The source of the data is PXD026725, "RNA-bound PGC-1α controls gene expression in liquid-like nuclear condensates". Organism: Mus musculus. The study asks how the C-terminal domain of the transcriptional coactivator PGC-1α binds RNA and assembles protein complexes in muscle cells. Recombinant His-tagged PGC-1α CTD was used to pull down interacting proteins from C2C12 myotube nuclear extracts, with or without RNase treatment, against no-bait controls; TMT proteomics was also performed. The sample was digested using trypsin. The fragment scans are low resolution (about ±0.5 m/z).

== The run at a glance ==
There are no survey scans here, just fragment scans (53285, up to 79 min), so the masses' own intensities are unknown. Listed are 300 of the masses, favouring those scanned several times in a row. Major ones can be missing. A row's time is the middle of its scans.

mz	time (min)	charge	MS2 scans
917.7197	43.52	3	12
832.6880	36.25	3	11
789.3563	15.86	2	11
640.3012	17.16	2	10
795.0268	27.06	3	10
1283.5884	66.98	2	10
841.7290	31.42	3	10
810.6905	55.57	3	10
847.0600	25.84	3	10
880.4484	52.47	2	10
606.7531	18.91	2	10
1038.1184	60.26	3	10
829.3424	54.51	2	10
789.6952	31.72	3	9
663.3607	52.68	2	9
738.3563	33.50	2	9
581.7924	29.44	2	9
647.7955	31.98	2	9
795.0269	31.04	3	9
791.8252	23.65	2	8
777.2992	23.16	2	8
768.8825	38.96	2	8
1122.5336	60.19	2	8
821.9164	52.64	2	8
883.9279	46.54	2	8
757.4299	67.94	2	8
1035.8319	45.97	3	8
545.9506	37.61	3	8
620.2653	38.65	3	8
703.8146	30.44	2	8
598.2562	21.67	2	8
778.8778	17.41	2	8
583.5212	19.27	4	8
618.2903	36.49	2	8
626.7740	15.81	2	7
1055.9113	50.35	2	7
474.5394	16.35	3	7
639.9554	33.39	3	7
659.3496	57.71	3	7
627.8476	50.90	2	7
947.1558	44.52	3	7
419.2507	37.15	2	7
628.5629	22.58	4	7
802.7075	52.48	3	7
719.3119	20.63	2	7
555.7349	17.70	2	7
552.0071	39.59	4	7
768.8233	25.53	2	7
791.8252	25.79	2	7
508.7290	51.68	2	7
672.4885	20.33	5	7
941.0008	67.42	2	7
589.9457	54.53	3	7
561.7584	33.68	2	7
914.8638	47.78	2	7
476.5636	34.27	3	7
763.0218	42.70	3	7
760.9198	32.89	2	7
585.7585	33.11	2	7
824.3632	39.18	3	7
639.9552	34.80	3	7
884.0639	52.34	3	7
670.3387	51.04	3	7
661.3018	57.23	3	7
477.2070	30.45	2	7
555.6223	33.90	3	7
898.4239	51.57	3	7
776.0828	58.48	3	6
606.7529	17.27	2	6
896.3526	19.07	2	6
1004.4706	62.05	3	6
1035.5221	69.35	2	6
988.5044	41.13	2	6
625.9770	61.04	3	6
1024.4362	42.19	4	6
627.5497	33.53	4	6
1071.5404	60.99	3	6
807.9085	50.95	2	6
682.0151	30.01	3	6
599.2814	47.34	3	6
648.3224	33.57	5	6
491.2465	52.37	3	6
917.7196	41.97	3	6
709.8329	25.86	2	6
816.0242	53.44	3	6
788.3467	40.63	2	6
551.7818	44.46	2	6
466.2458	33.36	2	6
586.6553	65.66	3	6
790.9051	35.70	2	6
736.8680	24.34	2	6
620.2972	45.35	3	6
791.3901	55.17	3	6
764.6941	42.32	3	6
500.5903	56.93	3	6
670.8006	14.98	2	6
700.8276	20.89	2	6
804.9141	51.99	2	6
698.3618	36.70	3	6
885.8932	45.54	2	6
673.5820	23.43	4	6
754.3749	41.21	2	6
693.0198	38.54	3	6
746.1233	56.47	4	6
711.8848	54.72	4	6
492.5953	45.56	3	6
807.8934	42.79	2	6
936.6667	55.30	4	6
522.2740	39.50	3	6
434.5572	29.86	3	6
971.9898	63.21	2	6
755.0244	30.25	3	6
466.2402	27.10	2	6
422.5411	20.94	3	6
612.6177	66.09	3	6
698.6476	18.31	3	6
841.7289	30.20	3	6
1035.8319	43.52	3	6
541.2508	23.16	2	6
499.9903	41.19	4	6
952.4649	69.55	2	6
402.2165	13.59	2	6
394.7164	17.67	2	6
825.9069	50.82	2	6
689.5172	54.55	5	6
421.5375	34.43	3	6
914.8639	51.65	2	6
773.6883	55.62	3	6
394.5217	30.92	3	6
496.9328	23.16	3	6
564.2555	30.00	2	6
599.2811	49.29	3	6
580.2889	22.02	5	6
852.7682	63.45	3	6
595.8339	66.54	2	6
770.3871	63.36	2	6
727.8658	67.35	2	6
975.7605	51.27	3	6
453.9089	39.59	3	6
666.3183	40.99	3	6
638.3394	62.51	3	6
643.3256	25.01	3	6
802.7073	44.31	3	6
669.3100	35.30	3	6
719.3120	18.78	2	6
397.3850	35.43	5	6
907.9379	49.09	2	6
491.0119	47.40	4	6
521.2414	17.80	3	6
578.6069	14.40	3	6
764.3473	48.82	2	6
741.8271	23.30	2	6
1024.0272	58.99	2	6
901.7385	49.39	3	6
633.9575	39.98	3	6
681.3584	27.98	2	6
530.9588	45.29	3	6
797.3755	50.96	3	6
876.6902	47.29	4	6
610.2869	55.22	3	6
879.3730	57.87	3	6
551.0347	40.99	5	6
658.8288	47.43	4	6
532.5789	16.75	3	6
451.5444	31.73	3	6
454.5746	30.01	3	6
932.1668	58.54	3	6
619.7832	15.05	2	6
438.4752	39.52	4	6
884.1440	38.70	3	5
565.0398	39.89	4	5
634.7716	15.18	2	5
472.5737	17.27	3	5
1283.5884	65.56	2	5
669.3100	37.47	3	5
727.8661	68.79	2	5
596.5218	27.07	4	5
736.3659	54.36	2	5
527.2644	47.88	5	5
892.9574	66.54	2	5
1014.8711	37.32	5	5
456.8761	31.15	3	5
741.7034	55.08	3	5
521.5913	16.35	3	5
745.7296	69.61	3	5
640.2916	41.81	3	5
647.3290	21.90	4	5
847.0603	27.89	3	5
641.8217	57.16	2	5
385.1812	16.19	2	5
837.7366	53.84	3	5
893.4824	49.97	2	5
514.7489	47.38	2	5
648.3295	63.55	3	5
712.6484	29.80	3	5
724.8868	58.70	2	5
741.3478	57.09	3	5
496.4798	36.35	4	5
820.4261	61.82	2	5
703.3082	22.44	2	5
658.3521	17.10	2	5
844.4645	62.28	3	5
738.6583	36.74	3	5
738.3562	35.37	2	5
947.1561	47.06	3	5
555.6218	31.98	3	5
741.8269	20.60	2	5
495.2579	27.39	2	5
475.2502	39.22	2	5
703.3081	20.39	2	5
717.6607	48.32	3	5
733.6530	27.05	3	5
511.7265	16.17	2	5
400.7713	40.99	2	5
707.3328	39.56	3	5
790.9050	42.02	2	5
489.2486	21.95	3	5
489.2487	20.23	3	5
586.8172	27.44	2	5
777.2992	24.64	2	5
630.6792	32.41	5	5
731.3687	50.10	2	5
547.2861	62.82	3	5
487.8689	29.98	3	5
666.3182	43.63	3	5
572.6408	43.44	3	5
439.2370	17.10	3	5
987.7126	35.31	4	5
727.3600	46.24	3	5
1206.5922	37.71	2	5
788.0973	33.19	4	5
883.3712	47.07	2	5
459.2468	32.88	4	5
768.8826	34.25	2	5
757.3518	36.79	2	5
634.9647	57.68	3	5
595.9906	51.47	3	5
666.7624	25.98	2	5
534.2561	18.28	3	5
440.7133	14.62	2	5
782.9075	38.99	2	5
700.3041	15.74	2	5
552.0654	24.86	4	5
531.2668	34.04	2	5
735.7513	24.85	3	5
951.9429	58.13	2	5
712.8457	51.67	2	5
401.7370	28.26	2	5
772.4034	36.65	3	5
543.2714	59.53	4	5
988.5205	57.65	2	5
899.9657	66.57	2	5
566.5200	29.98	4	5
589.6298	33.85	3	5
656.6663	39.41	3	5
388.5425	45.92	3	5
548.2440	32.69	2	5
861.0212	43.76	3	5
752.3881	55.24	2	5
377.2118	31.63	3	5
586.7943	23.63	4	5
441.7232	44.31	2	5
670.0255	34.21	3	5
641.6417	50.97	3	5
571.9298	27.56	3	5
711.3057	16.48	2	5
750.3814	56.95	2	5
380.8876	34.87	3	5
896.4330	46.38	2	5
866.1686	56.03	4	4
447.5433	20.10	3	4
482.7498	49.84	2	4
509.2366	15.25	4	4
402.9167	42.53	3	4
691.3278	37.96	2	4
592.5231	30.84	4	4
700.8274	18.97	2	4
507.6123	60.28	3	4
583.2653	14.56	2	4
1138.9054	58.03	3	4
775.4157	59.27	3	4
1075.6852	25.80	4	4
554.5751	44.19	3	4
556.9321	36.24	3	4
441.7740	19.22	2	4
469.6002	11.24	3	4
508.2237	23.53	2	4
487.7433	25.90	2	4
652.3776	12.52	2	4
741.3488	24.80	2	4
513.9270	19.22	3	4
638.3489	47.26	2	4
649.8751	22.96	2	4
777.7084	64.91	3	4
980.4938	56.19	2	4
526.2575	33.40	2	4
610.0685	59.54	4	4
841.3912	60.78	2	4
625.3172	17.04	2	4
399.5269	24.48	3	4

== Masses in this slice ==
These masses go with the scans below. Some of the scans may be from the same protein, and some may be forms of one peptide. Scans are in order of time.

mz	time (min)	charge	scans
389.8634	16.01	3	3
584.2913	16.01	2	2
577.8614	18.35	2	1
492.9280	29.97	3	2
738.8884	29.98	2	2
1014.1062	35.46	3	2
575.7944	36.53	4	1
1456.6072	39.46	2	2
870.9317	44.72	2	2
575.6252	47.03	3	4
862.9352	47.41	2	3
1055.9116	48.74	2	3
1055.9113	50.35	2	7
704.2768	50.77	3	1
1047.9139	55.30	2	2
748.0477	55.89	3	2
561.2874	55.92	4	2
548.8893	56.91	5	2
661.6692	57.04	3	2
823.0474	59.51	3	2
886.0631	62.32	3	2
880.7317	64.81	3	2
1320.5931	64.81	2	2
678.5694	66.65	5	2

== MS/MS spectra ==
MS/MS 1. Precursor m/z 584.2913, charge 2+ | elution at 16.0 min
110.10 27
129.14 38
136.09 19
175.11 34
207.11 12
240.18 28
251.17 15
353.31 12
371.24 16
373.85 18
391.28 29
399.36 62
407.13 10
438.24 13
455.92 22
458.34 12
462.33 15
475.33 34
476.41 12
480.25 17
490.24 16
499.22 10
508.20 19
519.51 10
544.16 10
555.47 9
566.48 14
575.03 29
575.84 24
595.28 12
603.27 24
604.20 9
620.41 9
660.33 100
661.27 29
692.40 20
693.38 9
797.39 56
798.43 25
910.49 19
Peptide: EKLHGPDSER
Est. probability: 99%
Ion assignments: {"Imm-H": 110.10, "y1": 175.11, "b2-H2O": 240.18, "b3-H2O": 353.31, "b3": 371.24, "y3": 391.28, "y7^2": 399.36, "y8^2": 455.92, "a4": 480.25, "b4-H2O": 490.24, "b4": 508.20, "y5": 603.27, "y5 isotope": 604.20, "y6": 660.33, "y6 isotope": 661.27, "y7": 797.39, "y7 isotope": 798.43, "y8": 910.49}

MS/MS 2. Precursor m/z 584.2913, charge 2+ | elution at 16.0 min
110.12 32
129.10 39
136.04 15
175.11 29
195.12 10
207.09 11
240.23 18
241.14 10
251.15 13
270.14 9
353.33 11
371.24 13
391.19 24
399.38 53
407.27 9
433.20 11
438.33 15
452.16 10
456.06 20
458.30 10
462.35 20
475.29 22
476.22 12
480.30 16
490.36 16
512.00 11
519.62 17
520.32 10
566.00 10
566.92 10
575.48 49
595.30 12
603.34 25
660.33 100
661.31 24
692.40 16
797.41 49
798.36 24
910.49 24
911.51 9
The same precursor as scan 1 and at about the same time. Recurring here: that scan's b3, y1, y3, y5, y6, y7, y7^2 and y8.
Peptide: EKLHGPDSER
Est. probability: 99%
Ion assignments: {"Imm-H": 110.12, "y1": 175.11, "b2-H2O": 240.23, "b3-H2O": 353.33, "b3": 371.24, "y3": 391.19, "y7^2": 399.38, "a4": 480.30, "b4-H2O": 490.36, "parent-H2O^2": 575.48, "y5": 603.34, "y6": 660.33, "y6 isotope": 661.31, "y7": 797.41, "y7 isotope": 798.36, "y8": 910.49, "y8 isotope": 911.51}

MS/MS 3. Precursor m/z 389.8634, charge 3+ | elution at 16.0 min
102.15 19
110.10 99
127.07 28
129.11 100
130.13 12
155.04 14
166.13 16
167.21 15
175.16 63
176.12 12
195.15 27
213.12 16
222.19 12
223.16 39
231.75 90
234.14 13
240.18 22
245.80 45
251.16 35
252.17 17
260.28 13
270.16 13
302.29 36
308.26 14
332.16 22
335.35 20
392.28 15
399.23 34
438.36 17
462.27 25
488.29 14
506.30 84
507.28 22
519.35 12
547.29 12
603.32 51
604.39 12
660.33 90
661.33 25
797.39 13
The same neutral mass as scan 1, at another charge and at about the same time. Recurring here: scan 1's y1, y5, y6, y7 and y7^2.
Peptide: EKLHGPDSER
Est. probability: 99%
Ion assignments: {"a1": 102.15, "Imm-H": 110.10, "y1": 175.16, "b2-H2O": 240.18, "y5^2": 302.29, "b9^3 or b6^2": 332.16, "y7^2": 399.23, "y4-H2O or b9-H2O^2": 488.29, "y4": 506.30, "y4 isotope": 507.28, "b5-H2O": 547.29, "y5": 603.32, "y5 isotope": 604.39, "y6": 660.33, "y6 isotope": 661.33, "y7": 797.39}

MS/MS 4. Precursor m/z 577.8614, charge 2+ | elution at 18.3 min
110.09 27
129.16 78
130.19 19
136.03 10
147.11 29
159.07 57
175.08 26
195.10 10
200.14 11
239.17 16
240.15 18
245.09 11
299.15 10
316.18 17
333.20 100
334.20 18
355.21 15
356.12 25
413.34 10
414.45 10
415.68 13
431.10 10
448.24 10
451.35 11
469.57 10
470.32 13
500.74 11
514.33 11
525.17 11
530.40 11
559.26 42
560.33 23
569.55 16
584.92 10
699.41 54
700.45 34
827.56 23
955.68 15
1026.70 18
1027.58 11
Peptide: KAQKPWLKR
Est. probability: 99%
Ion assignments: {"Imm-W": 159.07, "y1": 175.08, "b2": 200.14, "y6^2": 414.45, "y5": 699.41, "y6": 827.56, "y7": 955.68, "y8": 1026.70, "y8 isotope": 1027.58}

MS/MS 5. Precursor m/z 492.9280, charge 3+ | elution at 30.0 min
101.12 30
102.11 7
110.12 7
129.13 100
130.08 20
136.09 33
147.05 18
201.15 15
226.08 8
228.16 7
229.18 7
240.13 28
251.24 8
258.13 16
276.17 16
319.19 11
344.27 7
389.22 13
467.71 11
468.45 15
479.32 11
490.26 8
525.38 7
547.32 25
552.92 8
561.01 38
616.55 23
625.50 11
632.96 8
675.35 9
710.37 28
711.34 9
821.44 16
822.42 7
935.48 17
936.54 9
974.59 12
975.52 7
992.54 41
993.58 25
Peptide: GAVEKGPQYGTLEK
Est. probability: 99%
Ion assignments: {"a2": 101.12, "b2 or y1-H2O": 129.13, "Imm-Y": 136.09, "y1": 147.05, "b3": 228.16, "y2-H2O": 258.13, "y2": 276.17, "y3": 389.22, "y8^2": 468.45, "y4": 490.26, "b6-NH3": 525.38, "y5": 547.32, "y10^2": 561.01, "y11-H2O^2": 616.55, "y11^2": 625.50, "y12^2": 675.35, "y6": 710.37, "y6 isotope": 711.34, "y7-NH3": 821.44, "y7-NH3 isotope": 822.42, "y8": 935.48, "y8 isotope": 936.54, "y9": 992.54, "y9 isotope": 993.58}

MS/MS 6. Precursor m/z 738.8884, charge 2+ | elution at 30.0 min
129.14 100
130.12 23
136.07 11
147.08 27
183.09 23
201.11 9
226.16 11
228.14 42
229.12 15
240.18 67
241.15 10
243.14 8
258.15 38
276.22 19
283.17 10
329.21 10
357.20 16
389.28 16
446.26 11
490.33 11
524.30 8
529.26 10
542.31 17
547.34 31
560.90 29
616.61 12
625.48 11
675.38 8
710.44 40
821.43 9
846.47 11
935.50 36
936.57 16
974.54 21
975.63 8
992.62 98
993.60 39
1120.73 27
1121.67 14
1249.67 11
Same neutral mass as scan 5, in a different charge state and at about the same time. Recurring here: scan 5's y3, y4, y5, y6, y8, y9, y10^2 and y11^2.
Peptide: GAVEKGPQYGTLEK
Est. probability: 99%
Ion assignments: {"b2": 129.14, "Imm-Y": 136.07, "y1": 147.08, "b3": 228.14, "y2-H2O": 258.15, "y2": 276.22, "a4": 329.21, "b4": 357.20, "y3": 389.28, "y4": 490.33, "b6-H2O": 524.30, "y5-H2O": 529.26, "b6": 542.31, "y5": 547.34, "y10^2": 560.90, "y11^2": 625.48, "y6": 710.44, "y7-NH3": 821.43, "y8": 935.50, "y8 isotope": 936.57, "y9-H2O": 974.54, "y9-H2O isotope": 975.63, "y9": 992.62, "y9 isotope": 993.60, "y10": 1120.73, "y10 isotope": 1121.67, "y11": 1249.67}

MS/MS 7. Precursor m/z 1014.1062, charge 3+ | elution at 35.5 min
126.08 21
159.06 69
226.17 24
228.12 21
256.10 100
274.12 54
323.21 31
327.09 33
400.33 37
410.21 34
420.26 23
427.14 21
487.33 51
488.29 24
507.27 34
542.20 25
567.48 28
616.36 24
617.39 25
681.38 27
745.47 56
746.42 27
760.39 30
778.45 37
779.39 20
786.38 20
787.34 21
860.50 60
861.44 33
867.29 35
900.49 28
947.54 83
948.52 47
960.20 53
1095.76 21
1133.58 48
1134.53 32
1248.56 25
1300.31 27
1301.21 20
Peptide: DGTAPPPQSPSSPGSGQDEDWSDEESPRK
Est. probability: 99%
Ion assignments: {"Imm-W": 159.06, "b3": 274.12, "y3": 400.33, "y4": 487.33, "y9^2": 567.48, "y5": 616.36, "y6": 745.47, "y7": 860.50, "y7 isotope": 861.44, "y24^3": 867.29, "y8": 947.54, "y17^2": 960.20, "y20^2": 1095.76, "y9": 1133.58, "y9 isotope": 1134.53, "y10": 1248.56, "y24^2": 1300.31}

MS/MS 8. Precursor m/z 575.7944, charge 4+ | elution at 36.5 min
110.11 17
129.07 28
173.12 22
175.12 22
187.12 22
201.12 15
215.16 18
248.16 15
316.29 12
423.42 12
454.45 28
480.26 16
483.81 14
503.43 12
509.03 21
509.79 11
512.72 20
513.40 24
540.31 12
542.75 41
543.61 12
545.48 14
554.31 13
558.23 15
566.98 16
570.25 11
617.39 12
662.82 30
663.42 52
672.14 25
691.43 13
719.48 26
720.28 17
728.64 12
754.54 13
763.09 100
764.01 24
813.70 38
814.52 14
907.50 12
Peptide: TLHQHLDLSSSDKFHELHR
Est. probability: 99%
Ion assignments: {"Imm-H": 110.11, "y1": 175.12, "a2": 187.12, "b2": 215.16, "b7^2": 423.42, "b4": 480.26, "y7^2": 483.81, "y4": 554.31, "b10^2": 566.98, "b5": 617.39, "y11-H2O^2": 662.82, "y11^2": 672.14, "y5": 691.43, "y12-H2O^2": 719.48, "y12^2": 728.64}

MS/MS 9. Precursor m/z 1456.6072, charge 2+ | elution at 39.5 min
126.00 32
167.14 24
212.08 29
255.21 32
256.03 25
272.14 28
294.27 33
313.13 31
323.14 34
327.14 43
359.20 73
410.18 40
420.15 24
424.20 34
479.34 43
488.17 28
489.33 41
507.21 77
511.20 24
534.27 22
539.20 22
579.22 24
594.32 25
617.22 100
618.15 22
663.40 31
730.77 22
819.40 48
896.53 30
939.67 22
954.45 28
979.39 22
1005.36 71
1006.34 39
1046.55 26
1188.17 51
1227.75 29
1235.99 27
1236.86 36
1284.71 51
Against scan 7, the neutral mass is about 128.10 Da lighter. Shifted by that mass: scan 7's y3 to 272.14 (y2 here), y4 to 359.20 (y3 here), y5 to 488.17 (y4 here), y6 to 617.22 (y5 here), y8 to 819.40 (y7 here).
Peptide: DGTAPPPQSPSSPGSGQDEDWSDEESPR
Est. probability: 90%
Ion assignments: {"y2": 272.14, "b4-H2O": 327.14, "y3": 359.20, "b5-H2O": 424.20, "y4": 488.17, "a6": 511.20, "b6": 539.20, "y5": 617.22, "y7": 819.40, "y17^2": 939.67, "y8": 1005.36, "y8 isotope": 1006.34, "y23^2": 1235.99, "y24^2": 1284.71}

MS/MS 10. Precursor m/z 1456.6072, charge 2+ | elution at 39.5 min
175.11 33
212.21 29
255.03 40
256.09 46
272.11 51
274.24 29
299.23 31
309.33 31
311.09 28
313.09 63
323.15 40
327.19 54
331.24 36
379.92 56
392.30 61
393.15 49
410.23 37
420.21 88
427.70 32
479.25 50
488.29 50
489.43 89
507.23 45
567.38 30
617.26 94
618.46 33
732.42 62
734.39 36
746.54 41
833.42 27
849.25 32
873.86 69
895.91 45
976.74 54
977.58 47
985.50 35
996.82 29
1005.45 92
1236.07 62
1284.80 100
Same precursor as scan 9 and at about the same time. Shared peaks include that scan's y2, y4, y5, y8, y23^2 and y24^2.
Peptide: DGTAPPPQSPSSPGSGQDEDWSDEESPR
Est. probability: 90%
Ion assignments: {"y1": 175.11, "b3-H2O": 256.09, "y2": 272.11, "b3": 274.24, "b4-H2O": 327.19, "y4": 488.29, "y5": 617.26, "y5 isotope": 618.46, "y6": 732.42, "b9-H2O": 833.42, "y16^2": 895.91, "y8": 1005.45, "y23^2": 1236.07, "y24^2": 1284.80}

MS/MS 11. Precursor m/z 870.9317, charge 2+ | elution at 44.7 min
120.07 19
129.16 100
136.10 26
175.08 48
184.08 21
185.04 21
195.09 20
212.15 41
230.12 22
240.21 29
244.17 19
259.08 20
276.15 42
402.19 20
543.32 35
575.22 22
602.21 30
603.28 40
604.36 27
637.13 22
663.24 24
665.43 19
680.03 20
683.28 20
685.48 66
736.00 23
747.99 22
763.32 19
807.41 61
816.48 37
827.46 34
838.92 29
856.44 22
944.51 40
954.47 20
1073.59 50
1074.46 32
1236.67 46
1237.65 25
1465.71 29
Peptide: M[Oxidation]KTQYEQTLAELNR
Est. probability: 99%
Ion assignments: {"a1": 120.07, "Imm-Y": 136.10, "y1": 175.08, "b2-NH3": 259.08, "b2": 276.15, "y3": 402.19, "y5": 602.21, "y11^2": 683.28, "y7": 816.48, "y8": 944.51, "y9": 1073.59, "y9 isotope": 1074.46, "y10": 1236.67, "y10 isotope": 1237.65, "y12": 1465.71}

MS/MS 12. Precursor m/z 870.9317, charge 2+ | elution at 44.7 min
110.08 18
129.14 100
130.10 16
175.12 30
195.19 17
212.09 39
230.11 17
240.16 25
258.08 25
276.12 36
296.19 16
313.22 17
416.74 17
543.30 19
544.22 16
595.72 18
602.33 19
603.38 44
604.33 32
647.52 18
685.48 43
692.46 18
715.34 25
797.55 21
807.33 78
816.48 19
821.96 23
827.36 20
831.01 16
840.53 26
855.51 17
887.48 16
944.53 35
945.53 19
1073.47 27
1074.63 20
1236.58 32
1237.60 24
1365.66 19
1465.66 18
Same precursor as scan 11 and at about the same time. Recurring here: that scan's b2, y1, y5, y7, y8, y9, y10 and y12.
Peptide: M[Oxidation]KTQYEQTLAELNR
Est. probability: 99%
Ion assignments: {"y1": 175.12, "b2-H2O": 258.08, "b2": 276.12, "y5": 602.33, "y6": 715.34, "y13^2": 797.55, "y7": 816.48, "y8": 944.53, "y8 isotope": 945.53, "y9": 1073.47, "y9 isotope": 1074.63, "y10": 1236.58, "y10 isotope": 1237.60, "y12": 1465.66}

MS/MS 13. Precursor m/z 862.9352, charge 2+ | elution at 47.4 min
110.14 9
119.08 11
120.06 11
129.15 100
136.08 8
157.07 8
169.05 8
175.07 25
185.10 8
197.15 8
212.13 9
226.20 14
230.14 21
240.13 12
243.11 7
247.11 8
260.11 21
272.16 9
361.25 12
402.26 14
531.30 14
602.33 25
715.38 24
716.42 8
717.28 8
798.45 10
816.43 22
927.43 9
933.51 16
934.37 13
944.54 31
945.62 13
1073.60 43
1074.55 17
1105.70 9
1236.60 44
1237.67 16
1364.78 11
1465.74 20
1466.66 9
Compared with scan 11, the neutral mass is about 15.99 Da lighter. Shared peaks include scan 11's y1, y3, y5, y7, y8, y9, y10 and y12. Moved by the same mass: scan 11's b2 to 260.11.
Peptide: MKTQYEQTLAELNR
Est. probability: 99%
Ion assignments: {"Imm-Y": 136.08, "y1-H2O": 157.07, "y1": 175.07, "b2-NH3": 243.11, "b2": 260.11, "y2-NH3": 272.16, "b3": 361.25, "y3": 402.26, "y4": 531.30, "y5": 602.33, "y6": 715.38, "y6 isotope": 716.42, "y7-H2O": 798.45, "y7": 816.43, "y8-NH3": 927.43, "y8": 944.54, "y8 isotope": 945.62, "y9": 1073.60, "y9 isotope": 1074.55, "y10": 1236.60, "y10 isotope": 1237.67, "y11": 1364.78, "y12": 1465.74, "y12 isotope": 1466.66}

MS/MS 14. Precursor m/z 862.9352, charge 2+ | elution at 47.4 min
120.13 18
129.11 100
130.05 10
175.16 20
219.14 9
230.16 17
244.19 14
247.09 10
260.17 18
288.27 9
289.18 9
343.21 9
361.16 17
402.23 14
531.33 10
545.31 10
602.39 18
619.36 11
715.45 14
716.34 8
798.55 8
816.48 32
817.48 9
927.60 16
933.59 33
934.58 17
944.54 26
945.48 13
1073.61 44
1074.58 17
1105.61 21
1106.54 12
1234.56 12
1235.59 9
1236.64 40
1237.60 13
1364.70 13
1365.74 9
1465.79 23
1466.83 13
Same precursor as scan 13 and at about the same time. The peaks in common include that scan's y5, y6, y7, y8, y9, y10, y11 and y12.
Peptide: MKTQYEQTLAELNR
Est. probability: 99%
Ion assignments: {"y1": 175.16, "b2": 260.17, "y2": 289.18, "b3-H2O": 343.21, "b3": 361.16, "y3": 402.23, "y4": 531.33, "y5": 602.39, "y6": 715.45, "y6 isotope": 716.34, "y7-H2O": 798.55, "y7": 816.48, "y7 isotope": 817.48, "y8-NH3": 927.60, "y8": 944.54, "y8 isotope": 945.48, "y9": 1073.61, "y9 isotope": 1074.58, "b9-H2O": 1105.61, "y10": 1236.64, "y10 isotope": 1237.60, "y11": 1364.70, "y11 isotope": 1365.74, "y12": 1465.79, "y12 isotope": 1466.83}

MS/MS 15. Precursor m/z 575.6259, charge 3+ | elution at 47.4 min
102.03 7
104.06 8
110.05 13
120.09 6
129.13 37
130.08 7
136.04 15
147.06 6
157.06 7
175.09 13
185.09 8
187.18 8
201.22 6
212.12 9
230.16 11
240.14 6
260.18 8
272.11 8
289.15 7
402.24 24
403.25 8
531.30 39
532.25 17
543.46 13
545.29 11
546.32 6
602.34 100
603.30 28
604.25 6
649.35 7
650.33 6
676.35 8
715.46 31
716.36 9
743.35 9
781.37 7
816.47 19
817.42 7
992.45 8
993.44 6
The same neutral mass as scan 13, in a different charge state and at about the same time. Recurring here: scan 13's b2, y1, y3, y4, y5, y6 and y7.
Peptide: MKTQYEQTLAELNR
Est. probability: 99%
Ion assignments: {"Imm-Y": 136.04, "y1-H2O": 157.06, "y1": 175.09, "b2": 260.18, "y2-NH3": 272.11, "y2": 289.15, "y3": 402.24, "y3 isotope": 403.25, "y4": 531.30, "y4 isotope": 532.25, "y5": 602.34, "y5 isotope": 603.30, "y6": 715.46, "y6 isotope": 716.36, "b6": 781.37, "y7": 816.47, "y7 isotope": 817.42, "b8-H2O": 992.45}

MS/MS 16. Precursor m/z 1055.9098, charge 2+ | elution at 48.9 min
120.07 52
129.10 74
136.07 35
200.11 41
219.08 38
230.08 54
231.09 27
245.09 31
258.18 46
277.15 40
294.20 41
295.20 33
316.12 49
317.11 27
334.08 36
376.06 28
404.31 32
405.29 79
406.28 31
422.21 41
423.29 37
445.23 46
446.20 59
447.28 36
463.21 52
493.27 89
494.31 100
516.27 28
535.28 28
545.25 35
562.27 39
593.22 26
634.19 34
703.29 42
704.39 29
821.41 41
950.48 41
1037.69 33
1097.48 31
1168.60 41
Peptide: YMEDM[Oxidation]EQAFESC[Carbamidomethyl]QAAER
Est. probability: 85%
Lower-ranked matches: YM[Oxidation]EDMEQAFESC[Carbamidomethyl]QAAER (prob. 5%)
Same sequence; the site is what is uncertain.
Ion assignments (best match): {"Imm-F": 120.07, "b2-H2O": 277.15, "y4": 446.20, "y7": 821.41, "y8": 950.48, "y9": 1097.48, "y10": 1168.60}

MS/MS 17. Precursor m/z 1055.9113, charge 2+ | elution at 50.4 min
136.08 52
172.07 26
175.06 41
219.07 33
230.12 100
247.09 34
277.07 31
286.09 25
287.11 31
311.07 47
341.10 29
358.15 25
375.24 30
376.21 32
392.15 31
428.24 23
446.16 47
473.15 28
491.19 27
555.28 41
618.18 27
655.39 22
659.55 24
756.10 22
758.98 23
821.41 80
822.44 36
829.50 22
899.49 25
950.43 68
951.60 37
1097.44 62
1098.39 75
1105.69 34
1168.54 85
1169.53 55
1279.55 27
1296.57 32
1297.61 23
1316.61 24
The same precursor as scan 16. A modification may sit on another residue here, which would move the fragments between the two sites. The peaks in common include that scan's y4, y7, y8, y9 and y10.
Peptide: YM[Oxidation]EDMEQAFESC[Carbamidomethyl]QAAER
Est. probability: 98%
Ion assignments: {"y1": 175.06, "y2-H2O": 286.09, "y2-NH3": 287.11, "b2": 311.07, "y3-NH3": 358.15, "y3": 375.24, "y4-H2O": 428.24, "y4": 446.16, "b4": 555.28, "y7": 821.41, "y7 isotope": 822.44, "y8": 950.43, "y8 isotope": 951.60, "y9": 1097.44, "y10": 1168.54, "y10 isotope": 1169.53, "y11-NH3": 1279.55, "y11": 1296.57, "y11 isotope": 1297.61}

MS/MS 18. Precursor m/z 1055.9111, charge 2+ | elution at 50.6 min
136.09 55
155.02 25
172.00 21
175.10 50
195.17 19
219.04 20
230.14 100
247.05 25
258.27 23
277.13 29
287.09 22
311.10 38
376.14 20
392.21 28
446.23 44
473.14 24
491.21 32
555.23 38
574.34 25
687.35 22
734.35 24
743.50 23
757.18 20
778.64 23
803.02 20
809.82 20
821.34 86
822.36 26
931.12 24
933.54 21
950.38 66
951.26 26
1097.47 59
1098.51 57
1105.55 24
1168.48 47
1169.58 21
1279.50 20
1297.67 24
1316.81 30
Same precursor as scan 17 and at about the same time. Recurring here: that scan's b2, b4, y1, y4, y7, y8, y9 and y10.
Peptide: YM[Oxidation]EDMEQAFESC[Carbamidomethyl]QAAER
Est. probability: 98%
Ion assignments: {"y1": 175.10, "y2-NH3": 287.09, "b2": 311.10, "y4": 446.23, "b4": 555.23, "y5": 574.34, "y6": 734.35, "y7": 821.34, "y7 isotope": 822.36, "y8": 950.38, "y8 isotope": 951.26, "y9": 1097.47, "y10": 1168.48, "y10 isotope": 1169.58, "y11-NH3": 1279.50}

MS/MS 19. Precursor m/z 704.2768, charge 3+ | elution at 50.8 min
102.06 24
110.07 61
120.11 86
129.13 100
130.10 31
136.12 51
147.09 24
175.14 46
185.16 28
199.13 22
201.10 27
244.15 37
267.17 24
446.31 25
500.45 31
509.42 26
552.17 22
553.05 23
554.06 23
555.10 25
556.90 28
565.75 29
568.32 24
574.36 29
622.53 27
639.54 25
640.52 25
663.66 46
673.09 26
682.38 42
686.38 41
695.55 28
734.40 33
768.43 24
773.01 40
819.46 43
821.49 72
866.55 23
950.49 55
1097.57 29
The same neutral mass as scan 17, in a different charge state and at about the same time. The peaks in common include that scan's b4, y1, y4, y7, y8 and y9.
Peptide: YM[Oxidation]EDMEQAFESC[Carbamidomethyl]QAAER
Est. probability: 85%
Lower-ranked matches: YMEDM[Oxidation]EQAFESC[Carbamidomethyl]QAAER (prob. 15%)
Same sequence; the site is what is uncertain.
Ion assignments (best match): {"Imm-F": 120.11, "Imm-Y": 136.12, "y1": 175.14, "y4": 446.31, "b4": 555.10, "y5": 574.36, "b5": 686.38, "y6": 734.40, "y7": 821.49, "y8": 950.49, "y9": 1097.57}

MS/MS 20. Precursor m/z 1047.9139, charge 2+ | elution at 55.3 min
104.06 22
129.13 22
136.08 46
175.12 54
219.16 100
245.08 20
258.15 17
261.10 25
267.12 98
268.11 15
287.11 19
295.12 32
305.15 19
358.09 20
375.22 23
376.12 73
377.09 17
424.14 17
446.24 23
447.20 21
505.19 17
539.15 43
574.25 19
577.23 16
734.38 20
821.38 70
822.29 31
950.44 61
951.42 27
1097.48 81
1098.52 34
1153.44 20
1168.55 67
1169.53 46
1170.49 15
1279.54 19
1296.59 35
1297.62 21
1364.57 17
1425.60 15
Compared with scan 16, the neutral mass is about 15.99 Da lighter. Shared peaks include scan 16's y4, y7, y8, y9 and y10.
Peptide: YMEDMEQAFESC[Carbamidomethyl]QAAER
Est. probability: 99%
Ion assignments: {"Imm-M": 104.06, "y1": 175.12, "a2": 267.12, "y2-NH3": 287.11, "b2": 295.12, "y3-NH3": 358.09, "y3": 375.22, "b3": 424.14, "y4": 446.24, "b4": 539.15, "y5": 574.25, "y6": 734.38, "y7": 821.38, "y7 isotope": 822.29, "y8": 950.44, "y8 isotope": 951.42, "y9": 1097.48, "y9 isotope": 1098.52, "y10": 1168.55, "y10 isotope": 1169.53, "y11-NH3": 1279.54, "y11": 1296.59, "y11 isotope": 1297.62, "y12": 1425.60}

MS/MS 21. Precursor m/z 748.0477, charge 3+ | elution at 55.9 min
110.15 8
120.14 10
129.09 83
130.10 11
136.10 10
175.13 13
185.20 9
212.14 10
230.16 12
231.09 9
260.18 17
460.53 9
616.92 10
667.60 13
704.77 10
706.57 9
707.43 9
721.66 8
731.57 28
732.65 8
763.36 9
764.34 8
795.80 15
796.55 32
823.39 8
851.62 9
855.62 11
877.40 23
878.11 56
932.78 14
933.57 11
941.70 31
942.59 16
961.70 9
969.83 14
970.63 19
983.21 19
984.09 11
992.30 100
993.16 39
Peptide: MKTQYEQTLAELNRYTPR
Est. probability: 99%
Ion assignments: {"Imm-Y": 136.10, "y1": 175.13, "b2": 260.18, "y7^2": 460.53, "y10^2": 616.92, "y11^2": 667.60, "y17^3": 704.77, "y12^2": 731.57, "b6-H2O": 763.36, "y13^2": 795.80, "y14^2": 877.40, "y15^2": 941.70, "y16-H2O^2": 983.21, "y16^2": 992.30}

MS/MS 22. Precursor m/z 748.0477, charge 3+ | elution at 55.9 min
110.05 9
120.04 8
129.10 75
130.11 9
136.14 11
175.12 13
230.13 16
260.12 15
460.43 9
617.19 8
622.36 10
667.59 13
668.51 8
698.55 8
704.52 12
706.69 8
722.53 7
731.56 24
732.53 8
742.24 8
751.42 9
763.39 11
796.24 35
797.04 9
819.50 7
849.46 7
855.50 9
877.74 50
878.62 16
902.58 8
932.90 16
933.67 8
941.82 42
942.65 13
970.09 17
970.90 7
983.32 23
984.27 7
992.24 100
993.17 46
The same precursor as scan 21 and at about the same time. Recurring here: scan 21's y10^2, y11^2, y12^2, y13^2, y14^2, y15^2, y16^2 and y17^3.
Peptide: MKTQYEQTLAELNRYTPR
Est. probability: 99%
Ion assignments: {"Imm-Y": 136.14, "y1": 175.12, "b2": 260.12, "y7^2": 460.43, "y10^2": 617.19, "y11^2": 667.59, "y17^3": 704.52, "y12-H2O^2": 722.53, "y12^2": 731.56, "parent-H2O^3": 742.24, "b6-H2O": 763.39, "y13^2": 796.24, "y14^2": 877.74, "y7-NH3": 902.58, "y15^2": 941.82, "y16^2": 992.24}

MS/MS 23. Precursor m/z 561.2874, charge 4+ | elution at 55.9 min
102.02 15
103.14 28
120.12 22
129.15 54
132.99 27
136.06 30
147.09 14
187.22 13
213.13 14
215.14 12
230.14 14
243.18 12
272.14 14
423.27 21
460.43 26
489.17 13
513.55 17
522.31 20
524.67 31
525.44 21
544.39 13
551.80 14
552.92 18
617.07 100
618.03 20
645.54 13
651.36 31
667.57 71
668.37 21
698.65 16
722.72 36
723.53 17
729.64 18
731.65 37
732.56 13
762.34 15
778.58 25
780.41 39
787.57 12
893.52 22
The same neutral mass as scan 21, in a different charge state and at about the same time. Shared peaks include scan 21's y7^2, y10^2, y11^2 and y12^2.
Peptide: MKTQYEQTLAELNRYTPR
Est. probability: 90%
Ion assignments: {"Imm-Y": 136.06, "y3^2": 187.22, "b2-NH3": 243.18, "y2": 272.14, "y7^2": 460.43, "b4": 489.17, "y8^2": 524.67, "y10^2": 617.07, "y11^2": 667.57, "y12^2": 731.65}

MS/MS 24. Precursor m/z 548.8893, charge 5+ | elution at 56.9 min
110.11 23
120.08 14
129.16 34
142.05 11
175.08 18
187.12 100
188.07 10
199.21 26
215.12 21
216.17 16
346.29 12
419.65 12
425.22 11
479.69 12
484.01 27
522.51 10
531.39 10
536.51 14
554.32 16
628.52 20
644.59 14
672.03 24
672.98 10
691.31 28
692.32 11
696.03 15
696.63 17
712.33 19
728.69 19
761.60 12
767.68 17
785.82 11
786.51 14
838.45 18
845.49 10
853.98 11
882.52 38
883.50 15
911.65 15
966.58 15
Against scan 8, the neutral mass is about 440.26 Da heavier. Shared peaks include that scan's y1, y4, y5, y7^2, y11^2 and y12^2.
Peptide: DVLLTLHQHLDLSSSDKFHELHR
Est. probability: 99%
Ion assignments: {"Imm-H": 110.11, "Imm-F": 120.08, "y1": 175.08, "a2": 187.12, "b2": 215.12, "y5^2": 346.29, "y3": 425.22, "y7^2": 484.01, "y4": 554.32, "y10^2": 628.52, "y11^2": 672.03, "y5": 691.31, "y5 isotope": 692.32, "y17^3": 696.03, "y12^2": 728.69, "y19^3": 767.68, "y13^2": 785.82, "y6": 838.45, "y7": 966.58}

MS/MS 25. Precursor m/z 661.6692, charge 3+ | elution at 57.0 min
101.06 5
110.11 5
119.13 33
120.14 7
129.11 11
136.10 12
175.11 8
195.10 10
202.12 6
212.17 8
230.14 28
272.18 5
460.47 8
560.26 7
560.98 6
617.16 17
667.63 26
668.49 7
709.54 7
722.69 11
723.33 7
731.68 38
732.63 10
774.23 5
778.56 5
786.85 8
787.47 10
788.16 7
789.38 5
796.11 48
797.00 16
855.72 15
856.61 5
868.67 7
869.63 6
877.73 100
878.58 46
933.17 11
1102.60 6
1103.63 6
Against scan 23, this peptide measures about 259.13 Da lighter. The peaks in common include scan 23's y2, y7^2, y10^2, y11^2 and y12^2. Moved by the same mass: that scan's b4 to 230.14 (b2 here).
Peptide: TQYEQTLAELNRYTPR
Est. probability: 99%
Ion assignments: {"Imm-Y": 136.10, "y1": 175.11, "a2": 202.12, "b2-H2O": 212.17, "b2": 230.14, "y2": 272.18, "y7^2": 460.47, "y9^2": 560.26, "y10^2": 617.16, "y11^2": 667.63, "y12-H2O^2 or y12-NH3^2": 722.69, "y12^2": 731.68, "y13^2": 796.11, "y14-H2O^2": 868.67, "y14^2": 877.73, "y9-NH3": 1102.60}

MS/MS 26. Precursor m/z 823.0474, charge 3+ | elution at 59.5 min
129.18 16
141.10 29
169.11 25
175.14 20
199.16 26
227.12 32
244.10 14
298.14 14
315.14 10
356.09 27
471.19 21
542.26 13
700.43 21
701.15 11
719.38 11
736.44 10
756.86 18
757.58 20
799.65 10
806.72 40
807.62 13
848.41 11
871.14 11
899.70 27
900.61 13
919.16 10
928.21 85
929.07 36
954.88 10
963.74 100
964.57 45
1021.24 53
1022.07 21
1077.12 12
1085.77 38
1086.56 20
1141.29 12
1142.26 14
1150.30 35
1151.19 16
Peptide: APEEDAGGEVLGGSFWEAGNYRR
Est. probability: 99%
Ion assignments: {"a2": 141.10, "b2": 169.11, "y1": 175.14, "b3": 298.14, "b5": 542.26, "y12^2": 700.43, "y6-NH3": 719.38, "y6": 736.44, "y13^2": 756.86, "y22^3": 799.65, "y14^2": 806.72, "y7-NH3": 848.41, "y15^2": 871.14, "y16^2": 899.70, "y17-H2O^2": 919.16, "y17^2": 928.21, "y18^2": 963.74, "y19^2": 1021.24, "y20^2": 1085.77, "y21^2": 1150.30}

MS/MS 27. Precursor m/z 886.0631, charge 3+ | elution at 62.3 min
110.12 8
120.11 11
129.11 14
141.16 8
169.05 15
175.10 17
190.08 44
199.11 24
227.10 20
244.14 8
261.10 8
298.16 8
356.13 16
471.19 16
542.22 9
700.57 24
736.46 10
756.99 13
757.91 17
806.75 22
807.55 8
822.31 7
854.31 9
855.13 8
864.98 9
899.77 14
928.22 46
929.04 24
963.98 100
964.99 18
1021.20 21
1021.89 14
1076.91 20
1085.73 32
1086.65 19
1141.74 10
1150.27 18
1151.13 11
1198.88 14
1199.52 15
Compared with scan 26, the neutral mass is about 189.05 Da heavier. Recurring here: scan 26's y12^2, y13^2, y14^2, y16^2, y17^2, y19^2, y20^2 and y21^2.
Peptide: [Acetyl]-M[Oxidation]APEEDAGGEVLGGSFWEAGNYRR
Est. probability: 99%
Ion assignments: {"Imm-F": 120.11, "y1": 175.10, "b1": 190.08, "b2": 261.10, "y12^2": 700.57, "y6": 736.46, "y13^2": 756.99, "y14^2": 806.75, "y16^2": 899.77, "y17^2": 928.22, "y19^2": 1021.20, "y20^2": 1085.73, "y21^2": 1150.27, "y22^2 or y9": 1198.88}

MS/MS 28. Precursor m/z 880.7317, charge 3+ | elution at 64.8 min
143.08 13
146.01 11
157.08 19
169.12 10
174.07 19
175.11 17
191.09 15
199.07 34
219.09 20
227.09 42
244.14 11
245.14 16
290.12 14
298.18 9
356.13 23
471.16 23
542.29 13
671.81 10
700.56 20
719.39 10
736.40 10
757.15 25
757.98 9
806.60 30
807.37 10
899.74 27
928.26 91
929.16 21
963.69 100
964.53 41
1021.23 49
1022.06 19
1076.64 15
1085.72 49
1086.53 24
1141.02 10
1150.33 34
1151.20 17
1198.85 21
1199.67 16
Against scan 27, this peptide measures about 15.99 Da lighter. Recurring here: that scan's y12^2, y13^2, y14^2, y16^2, y17^2, y19^2, y20^2 and y21^2. Moved by the same mass: that scan's b1 to 174.07, b2 to 245.14.
Peptide: [Acetyl]-MAPEEDAGGEVLGGSFWEAGNYRR
Est. probability: 99%
Ion assignments: {"a1": 146.01, "y1-H2O": 157.08, "b1": 174.07, "y1": 175.11, "b2-H2O": 227.09, "b2": 245.14, "b4": 471.16, "y11^2": 671.81, "y12^2": 700.56, "y6-NH3": 719.39, "y6": 736.40, "y13^2": 757.15, "y14^2": 806.60, "y16^2": 899.74, "y17^2": 928.26, "y18^2": 963.69, "y19^2": 1021.23, "y20-H2O^2": 1076.64, "y20^2": 1085.72, "y21-H2O^2": 1141.02, "y21^2": 1150.33, "y22^2": 1198.85}

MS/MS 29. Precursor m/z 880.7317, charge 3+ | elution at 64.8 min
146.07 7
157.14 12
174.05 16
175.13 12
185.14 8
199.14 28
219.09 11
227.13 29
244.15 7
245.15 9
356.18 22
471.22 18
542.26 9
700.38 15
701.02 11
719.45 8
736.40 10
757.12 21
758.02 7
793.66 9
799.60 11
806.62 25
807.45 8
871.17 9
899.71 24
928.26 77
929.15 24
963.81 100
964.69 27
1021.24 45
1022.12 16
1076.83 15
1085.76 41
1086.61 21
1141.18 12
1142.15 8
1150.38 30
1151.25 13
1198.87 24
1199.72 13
The same precursor as scan 28 and at about the same time. Recurring here: that scan's y13^2, y14^2, y16^2, y17^2, y18^2, y19^2, y20^2 and y21^2.
Peptide: [Acetyl]-MAPEEDAGGEVLGGSFWEAGNYRR
Est. probability: 99%
Ion assignments: {"a1": 146.07, "y1-H2O": 157.14, "b1": 174.05, "b2-H2O": 227.13, "b2": 245.15, "b4": 471.22, "y12^2": 700.38, "y6-NH3": 719.45, "y6": 736.40, "y13^2": 757.12, "y22^3": 799.60, "y14^2": 806.62, "y15^2": 871.17, "y16^2": 899.71, "y17^2": 928.26, "y18^2": 963.81, "y19^2": 1021.24, "y20^2": 1085.76, "y21-H2O^2": 1141.18, "y21^2": 1150.38, "y22^2 or y9": 1198.87}

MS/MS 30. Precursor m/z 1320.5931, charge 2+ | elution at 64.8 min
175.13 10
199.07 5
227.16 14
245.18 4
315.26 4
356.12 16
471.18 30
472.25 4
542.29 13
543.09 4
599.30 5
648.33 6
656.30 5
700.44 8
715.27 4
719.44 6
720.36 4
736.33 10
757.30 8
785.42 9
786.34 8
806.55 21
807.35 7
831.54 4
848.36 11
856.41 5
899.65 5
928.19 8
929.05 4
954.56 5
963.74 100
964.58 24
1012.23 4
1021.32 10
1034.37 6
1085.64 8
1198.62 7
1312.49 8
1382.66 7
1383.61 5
Same neutral mass as scan 28, at another charge and at about the same time. Shared peaks include scan 28's y12^2, y13^2, y14^2, y16^2, y17^2, y18^2, y19^2 and y20^2.
Peptide: [Acetyl]-MAPEEDAGGEVLGGSFWEAGNYRR
Est. probability: 99%
Ion assignments: {"y1": 175.13, "b2-H2O": 227.16, "b2": 245.18, "b4": 471.18, "b4 isotope": 472.25, "y5-NH3": 648.33, "y12^2": 700.44, "b6": 715.27, "y6-NH3": 719.44, "y6": 736.33, "y13^2": 757.30, "b7": 786.34, "y14^2": 806.55, "y7-NH3": 848.36, "y16^2": 899.65, "y17^2": 928.19, "y18-H2O^2": 954.56, "y18^2": 963.74, "y19^2": 1021.32, "y20^2": 1085.64, "y9": 1198.62, "parent-NH3^2": 1312.49, "y12-NH3": 1382.66, "y12-NH3 isotope": 1383.61}

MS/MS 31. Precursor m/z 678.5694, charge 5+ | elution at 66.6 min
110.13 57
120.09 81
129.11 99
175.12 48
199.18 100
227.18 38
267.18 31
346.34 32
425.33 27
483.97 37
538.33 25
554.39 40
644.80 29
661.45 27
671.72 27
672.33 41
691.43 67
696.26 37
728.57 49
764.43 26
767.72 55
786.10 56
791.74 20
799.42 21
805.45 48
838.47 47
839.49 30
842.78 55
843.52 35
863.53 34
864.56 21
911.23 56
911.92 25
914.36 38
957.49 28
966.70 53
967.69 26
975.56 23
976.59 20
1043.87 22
Relative to scan 24, this peptide measures about 648.40 Da heavier. Shared peaks include that scan's y6, y7, y7^2, y11^2, y12^2, y13^2, y17^3 and y19^3. Shifted by that mass: that scan's b2 to 863.53 (b7 here).
Peptide: LLFFKDVLLTLHQHLDLSSSDKFHELHR
Est. probability: 99%
Ion assignments: {"Imm-H": 110.13, "Imm-F": 120.09, "y1": 175.12, "a2": 199.18, "b2": 227.18, "a3 or y5^2": 346.34, "y3": 425.33, "y7^2": 483.97, "y4": 554.39, "y11^2": 671.72, "y5": 691.43, "y17^3": 696.26, "y12^2": 728.57, "b6": 764.43, "y19^3": 767.72, "y13^2": 786.10, "y20-H2O^3 or y20-NH3^3": 799.42, "y20^3": 805.45, "y6": 838.47, "y6 isotope": 839.49, "y14^2 or y21^3": 842.78, "b7": 863.53, "b7 isotope": 864.56, "y15^2": 911.23, "y23^3": 914.36, "y7": 966.70, "y17^2": 1043.87}

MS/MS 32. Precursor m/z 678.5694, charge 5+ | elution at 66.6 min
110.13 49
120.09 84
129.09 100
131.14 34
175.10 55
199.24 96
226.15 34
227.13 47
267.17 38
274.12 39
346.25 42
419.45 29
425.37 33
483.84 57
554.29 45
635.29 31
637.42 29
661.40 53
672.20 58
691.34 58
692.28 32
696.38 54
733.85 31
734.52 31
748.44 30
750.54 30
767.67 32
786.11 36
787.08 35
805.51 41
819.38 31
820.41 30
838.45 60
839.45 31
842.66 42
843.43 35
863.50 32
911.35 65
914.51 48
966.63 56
The same precursor as scan 31 and at about the same time. Recurring here: scan 31's y1, y3, y4, y5, y6, y7, y15^2 and y19^3.
Peptide: LLFFKDVLLTLHQHLDLSSSDKFHELHR
Est. probability: 99%
Ion assignments: {"Imm-H": 110.13, "Imm-F": 120.09, "y1": 175.10, "a2": 199.24, "b2": 227.13, "a3": 346.25, "y6^2 or y10^3": 419.45, "y3": 425.37, "y4": 554.29, "y5": 691.34, "y5 isotope": 692.28, "y18^3": 733.85, "y19^3": 767.67, "y6": 838.45, "y6 isotope": 839.45, "y14^2": 842.66, "b7": 863.50, "y15^2": 911.35, "y7": 966.63}

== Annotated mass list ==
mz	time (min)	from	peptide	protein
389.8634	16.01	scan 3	EKLHGPDSER	Pacsin3
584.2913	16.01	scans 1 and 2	EKLHGPDSER	Pacsin3
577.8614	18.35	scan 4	KAQKPWLKR	Pacsin3
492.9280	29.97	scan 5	GAVEKGPQYGTLEK	Pacsin3
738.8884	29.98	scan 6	GAVEKGPQYGTLEK	Pacsin3
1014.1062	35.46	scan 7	DGTAPPPQSPSSPGSGQDEDWSDEESPRK	Pacsin3
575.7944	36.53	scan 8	TLHQHLDLSSSDKFHELHR	Pacsin3
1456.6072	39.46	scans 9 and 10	DGTAPPPQSPSSPGSGQDEDWSDEESPR	Pacsin3
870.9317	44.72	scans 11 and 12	M[Oxidation]KTQYEQTLAELNR	Pacsin3
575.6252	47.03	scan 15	MKTQYEQTLAELNR	Pacsin3
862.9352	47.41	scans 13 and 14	MKTQYEQTLAELNR	Pacsin3
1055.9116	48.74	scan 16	YMEDM[Oxidation]EQAFESC[Carbamidomethyl]QAAER (site uncertain)	Pacsin3
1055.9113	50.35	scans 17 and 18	YM[Oxidation]EDMEQAFESC[Carbamidomethyl]QAAER	Pacsin3
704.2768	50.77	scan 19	YM[Oxidation]EDMEQAFESC[Carbamidomethyl]QAAER (site uncertain)	Pacsin3
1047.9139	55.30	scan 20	YMEDMEQAFESC[Carbamidomethyl]QAAER	Pacsin3
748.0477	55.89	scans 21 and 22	MKTQYEQTLAELNRYTPR	Pacsin3
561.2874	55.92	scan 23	MKTQYEQTLAELNRYTPR	Pacsin3
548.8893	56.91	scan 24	DVLLTLHQHLDLSSSDKFHELHR	Pacsin3
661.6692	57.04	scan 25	TQYEQTLAELNRYTPR	Pacsin3
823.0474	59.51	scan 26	APEEDAGGEVLGGSFWEAGNYRR	Pacsin3
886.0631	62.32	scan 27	[Acetyl]-M[Oxidation]APEEDAGGEVLGGSFWEAGNYRR	Pacsin3
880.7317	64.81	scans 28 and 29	[Acetyl]-MAPEEDAGGEVLGGSFWEAGNYRR	Pacsin3
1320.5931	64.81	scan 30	[Acetyl]-MAPEEDAGGEVLGGSFWEAGNYRR	Pacsin3
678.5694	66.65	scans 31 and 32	LLFFKDVLLTLHQHLDLSSSDKFHELHR	Pacsin3

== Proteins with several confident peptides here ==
- Scans 1, 2, 3, 4, 5, 6, 7, 8, 9, 10, 11, 12, 13, 14, 15, 16, 17, 18, 19, 20, 21, 22, 23, 24, 25, 26, 27, 28, 29, 30, 31 and 32: 14 peptides of Protein kinase C and casein kinase II substrate protein 3 (Pacsin3, Q99JB8). These scans cover residues 1-24, 66-79, 100-109, 138-146, 202-236, 239-266 and 333-361 of its 424 residues.